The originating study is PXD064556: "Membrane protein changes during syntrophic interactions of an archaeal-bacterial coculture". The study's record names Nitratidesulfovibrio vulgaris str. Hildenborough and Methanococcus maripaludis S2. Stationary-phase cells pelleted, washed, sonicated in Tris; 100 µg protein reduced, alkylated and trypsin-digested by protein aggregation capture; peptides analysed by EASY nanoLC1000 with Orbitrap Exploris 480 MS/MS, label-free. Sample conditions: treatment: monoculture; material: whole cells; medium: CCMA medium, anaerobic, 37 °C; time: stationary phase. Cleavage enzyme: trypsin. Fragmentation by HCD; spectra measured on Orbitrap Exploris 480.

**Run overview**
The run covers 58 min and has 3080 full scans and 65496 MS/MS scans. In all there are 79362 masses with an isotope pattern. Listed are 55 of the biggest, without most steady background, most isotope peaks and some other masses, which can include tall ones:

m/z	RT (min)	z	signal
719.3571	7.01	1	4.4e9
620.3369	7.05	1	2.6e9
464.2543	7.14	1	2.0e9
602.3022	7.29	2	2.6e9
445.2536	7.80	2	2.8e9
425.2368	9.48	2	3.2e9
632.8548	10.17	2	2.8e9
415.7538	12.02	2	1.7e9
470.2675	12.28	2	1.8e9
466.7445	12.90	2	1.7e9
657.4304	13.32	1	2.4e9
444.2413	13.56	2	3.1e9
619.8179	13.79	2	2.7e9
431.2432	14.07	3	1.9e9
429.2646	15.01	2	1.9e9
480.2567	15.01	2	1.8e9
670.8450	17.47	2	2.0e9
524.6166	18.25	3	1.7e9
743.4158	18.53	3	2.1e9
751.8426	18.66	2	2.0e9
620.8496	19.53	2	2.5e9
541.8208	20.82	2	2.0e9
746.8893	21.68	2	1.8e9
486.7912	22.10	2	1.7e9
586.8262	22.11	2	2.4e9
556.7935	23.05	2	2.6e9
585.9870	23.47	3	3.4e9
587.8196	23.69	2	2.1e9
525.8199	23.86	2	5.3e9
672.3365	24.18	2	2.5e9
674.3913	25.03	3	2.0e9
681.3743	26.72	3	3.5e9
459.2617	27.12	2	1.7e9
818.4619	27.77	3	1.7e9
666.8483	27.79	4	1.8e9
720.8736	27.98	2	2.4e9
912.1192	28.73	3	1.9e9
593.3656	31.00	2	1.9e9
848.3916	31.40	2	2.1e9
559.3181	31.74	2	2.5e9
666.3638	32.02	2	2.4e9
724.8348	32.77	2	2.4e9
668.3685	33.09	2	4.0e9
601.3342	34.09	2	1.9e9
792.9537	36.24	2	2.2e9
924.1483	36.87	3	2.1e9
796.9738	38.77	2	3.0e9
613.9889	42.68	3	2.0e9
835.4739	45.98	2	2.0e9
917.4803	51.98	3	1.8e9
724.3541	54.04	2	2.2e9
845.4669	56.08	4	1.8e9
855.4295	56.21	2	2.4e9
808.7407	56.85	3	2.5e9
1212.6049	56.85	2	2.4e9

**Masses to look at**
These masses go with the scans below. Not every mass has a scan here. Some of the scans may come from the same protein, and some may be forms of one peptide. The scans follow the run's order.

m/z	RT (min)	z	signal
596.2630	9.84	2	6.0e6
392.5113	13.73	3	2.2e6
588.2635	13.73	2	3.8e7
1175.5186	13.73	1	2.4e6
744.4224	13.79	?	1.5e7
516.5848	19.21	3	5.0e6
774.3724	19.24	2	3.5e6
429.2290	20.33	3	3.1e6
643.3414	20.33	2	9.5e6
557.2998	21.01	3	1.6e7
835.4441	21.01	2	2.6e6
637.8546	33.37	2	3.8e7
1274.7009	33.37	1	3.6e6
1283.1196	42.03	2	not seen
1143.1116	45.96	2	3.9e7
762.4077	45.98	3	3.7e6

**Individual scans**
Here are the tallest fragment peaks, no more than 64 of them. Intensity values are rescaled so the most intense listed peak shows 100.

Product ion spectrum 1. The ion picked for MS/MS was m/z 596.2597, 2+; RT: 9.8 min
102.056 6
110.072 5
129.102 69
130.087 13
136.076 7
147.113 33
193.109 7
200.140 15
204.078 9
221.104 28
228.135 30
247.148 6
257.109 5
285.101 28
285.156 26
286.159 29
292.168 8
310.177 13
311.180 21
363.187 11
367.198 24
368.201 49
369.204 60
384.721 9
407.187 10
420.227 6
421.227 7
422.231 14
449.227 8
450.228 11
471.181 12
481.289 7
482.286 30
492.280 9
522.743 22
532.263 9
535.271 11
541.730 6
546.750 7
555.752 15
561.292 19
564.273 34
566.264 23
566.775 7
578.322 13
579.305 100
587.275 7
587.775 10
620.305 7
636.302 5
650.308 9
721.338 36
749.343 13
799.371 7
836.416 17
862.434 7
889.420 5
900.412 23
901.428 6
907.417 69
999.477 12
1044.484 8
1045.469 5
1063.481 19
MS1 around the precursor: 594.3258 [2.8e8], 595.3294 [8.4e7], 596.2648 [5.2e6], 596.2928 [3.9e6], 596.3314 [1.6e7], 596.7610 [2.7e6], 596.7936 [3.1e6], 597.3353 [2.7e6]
Fragment ions:
129.102	y1-H2O
907.417	y8
721.338	y7
147.113	y1
285.101	b2
221.104	b2-CH4SO
522.743	y9^2+
130.087	y1-NH3
471.181	b3
363.187	y3
535.271	y5
1044.484	y9
102.056	immonium E
257.109	a2
110.072	immonium H
Peptide call: M[Oxidation]HWADATSEK (high)
From: Lysine--tRNA ligase (lysS, P0CW67)
Likely interfering peptide: KYTYNEM[Oxidation]VK (2+, m/z 596.29): b2 292.168, y5 636.302, y6 799.371, y7 900.412, b8 1045.469, y8 1063.481

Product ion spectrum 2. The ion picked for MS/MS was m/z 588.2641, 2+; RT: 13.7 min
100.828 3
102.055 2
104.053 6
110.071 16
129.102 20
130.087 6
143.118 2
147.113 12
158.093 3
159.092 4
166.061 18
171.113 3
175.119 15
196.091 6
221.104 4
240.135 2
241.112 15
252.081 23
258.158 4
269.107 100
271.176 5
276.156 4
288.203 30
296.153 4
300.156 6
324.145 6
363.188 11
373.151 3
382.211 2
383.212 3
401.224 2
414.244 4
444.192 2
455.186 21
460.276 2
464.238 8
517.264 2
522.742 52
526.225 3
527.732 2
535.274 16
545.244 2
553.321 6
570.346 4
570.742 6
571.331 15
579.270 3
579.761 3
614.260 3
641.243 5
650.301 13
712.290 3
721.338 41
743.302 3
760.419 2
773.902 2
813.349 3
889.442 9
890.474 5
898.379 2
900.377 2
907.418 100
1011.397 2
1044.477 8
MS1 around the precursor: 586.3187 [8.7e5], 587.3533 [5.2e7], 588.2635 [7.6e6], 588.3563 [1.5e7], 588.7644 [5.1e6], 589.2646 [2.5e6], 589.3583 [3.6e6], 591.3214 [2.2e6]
Compared with scan 1, the neutral mass is about 15.99 Da lighter. Recurring here: scan 1's y1, y3, y5, y7, y8, y9 and y9^2+. Moved by the same mass: scan 1's b2 to 269.107, b3 to 455.186.
Fragment ions:
269.107	b2
907.418	y8
522.742	y9^2+
721.338	y7
455.186	b3
129.102	y1-H2O
110.071	immonium H
535.274	y5
241.112	a2
650.301	y6
147.113	y1
363.188	y3
1044.477	y9
464.238	y4
104.053	immonium M
130.087	y1-NH3
324.145	HW internal
159.092	immonium W
296.153	HW-CO internal
276.156	y2
526.225	b4
712.290	b6
373.151	WAD internal
517.264	y5-H2O
444.192	WADA internal
1011.397	b9-H2O
102.055	immonium E
900.377	b8
Peptide call: MHWADATSEK (high)
From: Lysine--tRNA ligase (lysS, P0CW67)

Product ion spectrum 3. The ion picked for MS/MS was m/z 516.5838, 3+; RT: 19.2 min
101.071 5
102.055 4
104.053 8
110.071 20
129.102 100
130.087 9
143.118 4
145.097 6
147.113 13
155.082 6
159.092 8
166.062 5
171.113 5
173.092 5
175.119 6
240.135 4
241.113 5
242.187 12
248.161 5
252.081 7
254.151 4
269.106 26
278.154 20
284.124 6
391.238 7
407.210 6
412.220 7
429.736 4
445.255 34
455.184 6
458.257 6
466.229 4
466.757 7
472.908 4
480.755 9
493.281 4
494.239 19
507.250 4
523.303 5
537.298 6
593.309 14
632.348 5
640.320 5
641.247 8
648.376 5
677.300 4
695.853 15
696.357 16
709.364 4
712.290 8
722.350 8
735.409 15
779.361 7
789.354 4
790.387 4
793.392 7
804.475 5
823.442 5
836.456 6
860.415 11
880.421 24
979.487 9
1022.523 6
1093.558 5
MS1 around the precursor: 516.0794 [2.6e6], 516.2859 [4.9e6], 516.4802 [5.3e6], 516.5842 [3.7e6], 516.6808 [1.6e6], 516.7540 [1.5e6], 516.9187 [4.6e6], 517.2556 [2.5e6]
Compared with scan 2, this peptide measures about 372.22 Da heavier. Recurring here: scan 2's b2, b3, b6 and y1. Shifted by that mass: that scan's y2 to 648.376 (y5 here), y3 to 735.409 (y6 here), y4 to 836.456 (y7 here), y6 to 1022.523 (y9 here), y7 to 1093.558 (y10 here).
Fragment ions:
129.102	y1-H2O
269.106	b2
110.071	immonium H
278.154	y2
735.409	y6
147.113	y1
130.087	y1-NH3
641.247	b5
104.053	immonium M
159.092	immonium W
712.290	b6
391.238	y3
455.184	b3
1022.523	y9
836.456	y7
241.113	a2
640.320	y11^2+
648.376	y5
1093.558	y10
102.055	immonium E
Peptide call: MHWADATSEKIMK (high)
From: Lysine--tRNA ligase (lysS, P0CW67)
Likely interfering peptide: IGQGAKPGIGGHLPGEKVSAEVSMTR (5+, m/z 516.08): b2 171.113, y1 175.119, y3 407.210, y4 494.239, y5 593.309, y6 722.350, y7 793.392, y8 880.421, y9 979.487

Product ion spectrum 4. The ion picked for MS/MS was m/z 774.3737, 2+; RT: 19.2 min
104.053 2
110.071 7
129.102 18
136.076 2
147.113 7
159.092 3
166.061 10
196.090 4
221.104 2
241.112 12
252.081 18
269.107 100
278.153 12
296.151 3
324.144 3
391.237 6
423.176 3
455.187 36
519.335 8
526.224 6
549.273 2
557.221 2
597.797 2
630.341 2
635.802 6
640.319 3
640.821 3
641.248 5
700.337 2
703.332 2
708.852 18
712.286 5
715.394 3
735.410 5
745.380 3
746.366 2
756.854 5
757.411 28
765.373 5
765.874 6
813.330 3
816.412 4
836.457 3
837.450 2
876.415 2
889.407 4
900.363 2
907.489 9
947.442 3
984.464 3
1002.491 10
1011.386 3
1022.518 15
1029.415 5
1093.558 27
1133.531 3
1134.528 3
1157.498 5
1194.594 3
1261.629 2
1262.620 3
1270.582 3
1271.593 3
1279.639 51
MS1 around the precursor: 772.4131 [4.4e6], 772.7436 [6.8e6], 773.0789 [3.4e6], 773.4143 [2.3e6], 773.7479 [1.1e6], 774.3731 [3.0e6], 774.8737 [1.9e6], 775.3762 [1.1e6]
Same neutral mass as scan 3, at another charge and at about the same time. Recurring here: that scan's y1, y2, y3, y6, y7, y9, y10 and y11^2+.
Fragment ions:
269.107	b2
1279.639	y11
455.187	b3
1093.558	y10
708.852	y12^2+
129.102	y1-H2O
1022.518	y9
241.112	a2
278.153	y2
907.489	y8
519.335	y4
147.113	y1
110.071	immonium H
526.224	b4
765.874	p-H2O^2+ M+1
635.802	b11^2+
391.237	y3
765.373	p-H2O^2+
735.410	y6
1157.498	b10
641.248	b5
712.286	b6
1029.415	b9
836.457	y7
1271.593	b11 M+1
324.144	HW internal
640.821	y11^2+ M+1
813.330	b7
1270.582	b11
640.319	y11^2+
159.092	immonium W
296.151	HW-CO internal
1262.620	y11-NH3
1011.386	b9-H2O
1261.629	y11-H2O
700.337	y12-NH3^2+
104.053	immonium M
900.363	b8
Peptide call: MHWADATSEKIMK (high)
From: Lysine--tRNA ligase (lysS, P0CW67)

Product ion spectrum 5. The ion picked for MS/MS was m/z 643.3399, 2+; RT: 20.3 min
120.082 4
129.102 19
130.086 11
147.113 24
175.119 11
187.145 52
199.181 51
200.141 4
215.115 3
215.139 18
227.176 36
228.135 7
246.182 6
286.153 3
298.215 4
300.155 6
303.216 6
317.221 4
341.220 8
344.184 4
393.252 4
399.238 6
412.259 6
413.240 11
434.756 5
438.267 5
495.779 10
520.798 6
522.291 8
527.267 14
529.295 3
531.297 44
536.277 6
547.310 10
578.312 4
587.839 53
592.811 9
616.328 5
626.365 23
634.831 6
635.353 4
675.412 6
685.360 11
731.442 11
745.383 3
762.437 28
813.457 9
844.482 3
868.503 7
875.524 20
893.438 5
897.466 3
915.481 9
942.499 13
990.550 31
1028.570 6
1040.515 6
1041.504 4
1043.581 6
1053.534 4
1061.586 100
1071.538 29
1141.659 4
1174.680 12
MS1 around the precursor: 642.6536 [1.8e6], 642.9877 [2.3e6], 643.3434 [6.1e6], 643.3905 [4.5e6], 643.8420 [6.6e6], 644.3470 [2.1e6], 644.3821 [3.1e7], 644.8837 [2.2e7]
Fragment ions:
187.145	a2
1071.538	y8
147.113	y1
129.102	y1-H2O
215.139	b2
527.267	y8-H2O^2+
942.499	y7
130.086	y1-NH3
685.360	y5
592.811	y9^2+
813.457	y6
522.291	y4
634.831	p-NH3^2+
1040.515	b8
246.182	y2
536.277	y8^2+
893.438	b7
120.082	immonium F
1053.534	y8-H2O
344.184	b3
393.252	y3
Peptide call: TLEEKYEFVK (high)
From: Acetylornithine aminotransferase (argD, Q6LY90)

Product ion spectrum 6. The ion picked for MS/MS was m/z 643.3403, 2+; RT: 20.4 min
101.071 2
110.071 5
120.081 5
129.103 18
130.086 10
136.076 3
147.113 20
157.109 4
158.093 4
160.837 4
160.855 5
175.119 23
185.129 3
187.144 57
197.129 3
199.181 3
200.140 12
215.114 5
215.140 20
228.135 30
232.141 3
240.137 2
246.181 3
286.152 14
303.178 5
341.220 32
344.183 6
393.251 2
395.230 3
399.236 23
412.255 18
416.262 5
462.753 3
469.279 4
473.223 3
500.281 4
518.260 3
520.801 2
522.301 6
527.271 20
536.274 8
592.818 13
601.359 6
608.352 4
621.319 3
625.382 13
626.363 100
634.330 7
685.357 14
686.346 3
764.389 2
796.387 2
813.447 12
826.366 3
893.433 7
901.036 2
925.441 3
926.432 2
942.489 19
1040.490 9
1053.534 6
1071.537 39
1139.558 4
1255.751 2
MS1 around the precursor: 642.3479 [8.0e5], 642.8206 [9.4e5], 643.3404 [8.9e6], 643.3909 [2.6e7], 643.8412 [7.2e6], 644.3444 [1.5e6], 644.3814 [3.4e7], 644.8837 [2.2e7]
The same precursor as scan 5 and at about the same time. The peaks in common include that scan's y3, y4, y5, y6, y7, y8, y8^2+ and y9^2+.
Fragment ions:
187.144	a2
1071.537	y8
215.140	b2
147.113	y1
527.271	y8-H2O^2+
942.489	y7
129.103	y1-H2O
685.357	y5
592.818	y9^2+
813.447	y6
130.086	y1-NH3
1040.490	b8
536.274	y8^2+
893.433	b7
634.330	p-H2O^2+
522.301	y4
1053.534	y8-H2O
344.183	b3
120.081	immonium F
1139.558	b9
246.181	y2
462.753	y7-H2O^2+
197.129	b2-H2O
473.223	b4
136.076	immonium Y
764.389	b6
393.251	y3
Peptide call: TLEEKYEFVK (high)
From: Acetylornithine aminotransferase (argD, Q6LY90)

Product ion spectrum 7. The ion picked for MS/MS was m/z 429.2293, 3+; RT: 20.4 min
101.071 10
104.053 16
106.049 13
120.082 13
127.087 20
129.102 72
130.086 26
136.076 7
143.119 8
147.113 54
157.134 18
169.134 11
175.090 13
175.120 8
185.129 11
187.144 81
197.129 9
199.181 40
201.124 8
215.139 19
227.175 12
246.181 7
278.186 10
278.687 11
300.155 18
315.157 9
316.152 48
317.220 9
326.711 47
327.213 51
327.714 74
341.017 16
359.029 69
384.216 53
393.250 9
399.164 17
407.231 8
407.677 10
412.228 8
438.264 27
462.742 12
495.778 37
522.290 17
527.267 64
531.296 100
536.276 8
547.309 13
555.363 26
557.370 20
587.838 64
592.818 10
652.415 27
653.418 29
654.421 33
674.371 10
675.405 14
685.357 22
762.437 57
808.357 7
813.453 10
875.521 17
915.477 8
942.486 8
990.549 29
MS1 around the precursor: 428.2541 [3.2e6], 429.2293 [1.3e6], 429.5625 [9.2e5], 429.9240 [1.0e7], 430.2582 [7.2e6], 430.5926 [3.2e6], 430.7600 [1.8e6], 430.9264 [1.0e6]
Same neutral mass as scan 6, in a different charge state and at about the same time. Recurring here: scan 6's y2, y3, y4, y5, y6, y7, y8^2+ and y9^2+.
Fragment ions:
187.144	a2
129.102	y1-H2O
527.267	y8-H2O^2+
147.113	y1
130.086	y1-NH3
685.357	y5
215.139	b2
522.290	y4
120.082	immonium F
462.742	y7-H2O^2+
592.818	y9^2+
813.453	y6
393.250	y3
197.129	y3^2+
407.231	y6^2+
942.486	y7
536.276	y8^2+
246.181	y2
136.076	immonium Y
Peptide call: TLEEKYEFVK (high)
From: Acetylornithine aminotransferase (argD, Q6LY90)
Likely interfering peptide: ILADLSKTEGIK (3+, m/z 429.92): b2 227.175, y3 317.220, y5 547.309, y6 675.405, y7 762.437, y8 875.521, y9 990.549

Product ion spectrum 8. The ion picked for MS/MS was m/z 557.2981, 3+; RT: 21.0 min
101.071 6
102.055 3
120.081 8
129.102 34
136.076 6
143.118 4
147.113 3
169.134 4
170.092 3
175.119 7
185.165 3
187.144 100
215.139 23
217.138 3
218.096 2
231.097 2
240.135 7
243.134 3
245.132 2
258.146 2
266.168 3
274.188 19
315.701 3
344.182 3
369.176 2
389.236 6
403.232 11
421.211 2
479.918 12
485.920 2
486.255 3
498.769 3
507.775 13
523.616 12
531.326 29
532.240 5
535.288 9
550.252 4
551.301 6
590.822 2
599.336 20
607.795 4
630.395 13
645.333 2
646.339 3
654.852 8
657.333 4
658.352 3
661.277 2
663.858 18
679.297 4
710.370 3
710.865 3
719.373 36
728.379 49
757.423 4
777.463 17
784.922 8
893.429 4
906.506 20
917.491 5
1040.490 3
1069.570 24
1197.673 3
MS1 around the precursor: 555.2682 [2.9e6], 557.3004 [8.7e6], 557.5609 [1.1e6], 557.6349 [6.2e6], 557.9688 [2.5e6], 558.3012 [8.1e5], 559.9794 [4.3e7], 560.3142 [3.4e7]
Relative to scan 7, this peptide measures about 384.21 Da heavier. Shared peaks include scan 7's b2. Moved by the same mass, divided by the ion's charge: that scan's y1 to 531.326 (y4 here), y2 to 630.395 (y5 here), y3 to 777.463 (y6 here), y3^2+ to 389.236 (y6^2+ here), y4 to 906.506 (y7 here).
Fragment ions:
187.144	a2
728.379	y11^2+
719.373	y11-H2O^2+
531.326	y4
1069.570	y8
215.139	b2
599.336	y9^2+
906.506	y7
274.188	y2
663.858	y10^2+
777.463	y6
630.395	y5
523.616	y12^3+
403.232	y3
535.288	y8^2+
120.081	immonium F
784.922	y12^2+
654.852	y10-H2O^2+
240.135	EK-H2O internal
175.119	y1
136.076	immonium Y
551.301	p-H2O^3+
389.236	y6^2+
550.252	EEKY internal
893.429	b7
102.055	immonium E
266.168	y4^2+
1040.490	b8
243.134	LE internal
344.182	b3
315.701	y5^2+
486.255	y11^3+ M+1
1197.673	y9
421.211	EKY internal
258.146	EK internal
590.822	y9-NH3^2+
485.920	y11^3+
Peptide call: TLEEKYEFVKEVR (high)
From: Acetylornithine aminotransferase (argD, Q6LY90)

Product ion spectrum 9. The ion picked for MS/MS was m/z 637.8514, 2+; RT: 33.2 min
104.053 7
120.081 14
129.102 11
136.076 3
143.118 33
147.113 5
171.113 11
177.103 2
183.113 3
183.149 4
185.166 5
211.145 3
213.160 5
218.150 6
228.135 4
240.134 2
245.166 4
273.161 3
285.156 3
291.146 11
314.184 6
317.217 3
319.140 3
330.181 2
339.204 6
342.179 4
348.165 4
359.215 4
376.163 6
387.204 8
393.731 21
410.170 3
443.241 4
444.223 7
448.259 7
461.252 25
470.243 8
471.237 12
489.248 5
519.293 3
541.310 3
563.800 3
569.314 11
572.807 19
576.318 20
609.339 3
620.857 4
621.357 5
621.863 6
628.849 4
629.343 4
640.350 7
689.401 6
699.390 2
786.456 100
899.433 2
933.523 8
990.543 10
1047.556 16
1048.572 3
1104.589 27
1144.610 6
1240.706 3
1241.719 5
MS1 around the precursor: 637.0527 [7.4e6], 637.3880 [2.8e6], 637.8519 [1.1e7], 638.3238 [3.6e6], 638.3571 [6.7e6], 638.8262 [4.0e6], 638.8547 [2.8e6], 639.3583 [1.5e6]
Fragment ions:
786.456	y8
143.118	a2
1104.589	y12
461.252	a6
393.731	y8^2+
576.318	y6
120.081	immonium F
471.237	b6-H2O
171.113	b2
129.102	y1-H2O
569.314	PIGAMV internal
990.543	y10
933.523	y9
470.243	PIGAM internal
104.053	immonium M
448.259	y4
314.184	a5
689.401	y7
339.204	PIGA internal
218.150	y2
147.113	y1
489.248	b6
183.149	PI-CO internal
342.179	b5
629.343	p-NH3^2+
628.849	p-H2O^2+
228.135	b3
319.140	GGGF internal
609.339	y13^2+
317.217	y3
211.145	PI internal
519.293	y5
285.156	b4
699.390	b8
Peptide call: GLGGGFPIGAMVAK (high)
From: Acetylornithine aminotransferase (argD, Q6LY90)

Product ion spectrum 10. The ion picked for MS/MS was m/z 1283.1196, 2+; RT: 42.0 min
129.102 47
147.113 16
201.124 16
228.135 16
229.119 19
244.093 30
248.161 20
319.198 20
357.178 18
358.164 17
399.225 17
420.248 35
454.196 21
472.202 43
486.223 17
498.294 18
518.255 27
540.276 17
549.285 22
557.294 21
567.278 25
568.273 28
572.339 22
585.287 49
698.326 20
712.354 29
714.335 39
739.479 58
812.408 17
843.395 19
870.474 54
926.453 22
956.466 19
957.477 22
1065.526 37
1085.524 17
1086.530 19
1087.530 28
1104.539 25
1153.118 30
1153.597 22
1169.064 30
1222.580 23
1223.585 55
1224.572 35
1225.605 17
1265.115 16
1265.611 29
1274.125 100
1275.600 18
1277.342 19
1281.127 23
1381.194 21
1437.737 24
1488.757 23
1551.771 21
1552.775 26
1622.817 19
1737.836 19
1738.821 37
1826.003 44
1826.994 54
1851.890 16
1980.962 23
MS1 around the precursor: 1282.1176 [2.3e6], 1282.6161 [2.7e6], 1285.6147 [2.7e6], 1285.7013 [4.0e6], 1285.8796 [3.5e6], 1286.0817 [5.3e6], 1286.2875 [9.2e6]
Fragment ions:
585.287	b5
129.102	y1-H2O
472.202	b4
714.335	b6
1738.821	y15
420.248	y4
1169.064	y20^2+
712.354	y6
567.278	b5-H2O
1104.539	y19^2+
957.477	y8 M+1
549.285	y5
926.453	y16^2+
557.294	a5
454.196	b4-H2O
248.161	y2
319.198	y3
1086.530	y9 M+1
956.466	y8
229.119	b2
843.395	y7
357.178	ENI internal
358.164	b3
1085.524	y9
486.223	ENIE internal
201.124	a2
1851.890	y16
147.113	y1
Peptide call: EVENIEIDANTVH[Oxidation]ELMYETATK (low); alternatively EVENIEIDANTVHELM[Oxidation]YETATK (very low)
The peaks do not settle the modification site.
From: a variant or close relative of Lysine--tRNA ligase (lysS, P0CW67)

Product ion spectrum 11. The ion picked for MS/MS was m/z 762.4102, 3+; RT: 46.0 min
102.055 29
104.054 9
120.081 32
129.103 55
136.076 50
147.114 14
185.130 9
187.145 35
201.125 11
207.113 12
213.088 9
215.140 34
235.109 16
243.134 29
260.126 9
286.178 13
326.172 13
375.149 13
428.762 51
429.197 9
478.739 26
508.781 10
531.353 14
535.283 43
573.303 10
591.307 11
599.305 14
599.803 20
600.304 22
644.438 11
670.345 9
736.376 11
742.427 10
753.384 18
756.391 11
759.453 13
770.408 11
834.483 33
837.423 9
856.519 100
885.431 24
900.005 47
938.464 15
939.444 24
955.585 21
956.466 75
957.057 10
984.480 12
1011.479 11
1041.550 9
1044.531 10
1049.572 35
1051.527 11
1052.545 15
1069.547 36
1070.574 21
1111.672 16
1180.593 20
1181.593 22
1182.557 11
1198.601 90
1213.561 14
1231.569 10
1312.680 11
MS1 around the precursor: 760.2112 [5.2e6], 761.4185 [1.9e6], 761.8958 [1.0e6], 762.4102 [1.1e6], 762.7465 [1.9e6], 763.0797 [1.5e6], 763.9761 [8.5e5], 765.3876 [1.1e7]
Fragment ions:
856.519	y8
129.103	y1-H2O
428.762	y8^2+
136.076	immonium Y
120.081	immonium F
102.055	immonium E
955.585	y9
1111.672	y11
531.353	y5
147.114	y1
1213.561	b11-H2O
286.178	TLA internal
326.172	PDI internal
1011.479	b9
736.376	b7-H2O
201.125	y2-NH3
644.438	y6
1231.569	b11
573.303	b6-H2O
260.126	b3
Peptide call: TGTLFAYEQYGVVPDIVTLAK (high)
From: Acetylornithine aminotransferase (argD, Q6LY90)

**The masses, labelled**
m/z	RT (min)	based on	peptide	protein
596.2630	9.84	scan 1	M[Oxidation]HWADATSEK	lysS
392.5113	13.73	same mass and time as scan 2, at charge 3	MHWADATSEK	lysS
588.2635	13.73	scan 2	MHWADATSEK	lysS
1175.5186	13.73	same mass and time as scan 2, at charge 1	MHWADATSEK	lysS
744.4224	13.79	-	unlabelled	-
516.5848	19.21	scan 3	MHWADATSEKIMK	lysS
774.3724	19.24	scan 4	MHWADATSEKIMK	lysS
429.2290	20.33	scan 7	TLEEKYEFVK	argD
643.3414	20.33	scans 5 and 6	TLEEKYEFVK	argD
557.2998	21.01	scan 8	TLEEKYEFVKEVR	argD
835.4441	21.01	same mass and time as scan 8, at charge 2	TLEEKYEFVKEVR	argD
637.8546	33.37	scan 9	GLGGGFPIGAMVAK	argD
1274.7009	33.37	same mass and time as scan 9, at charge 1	GLGGGFPIGAMVAK	argD
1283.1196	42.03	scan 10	EVENIEIDANTVH[Oxidation]ELMYETATK (site uncertain)	a variant or close relative of lysS
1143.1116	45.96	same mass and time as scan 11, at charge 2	TGTLFAYEQYGVVPDIVTLAK	argD
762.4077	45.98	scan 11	TGTLFAYEQYGVVPDIVTLAK	argD

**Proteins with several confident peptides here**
- Scans 1, 2, 3, 4 and 10: 3 peptides of Lysine--tRNA ligase (lysS, P0CW67) or of its close relatives.
- Scans 5, 6, 7, 8, 9 and 11: 4 peptides of Acetylornithine aminotransferase (argD, Q6LY90). These scans cover residues 233-267 and 320-332 of its 395 residues.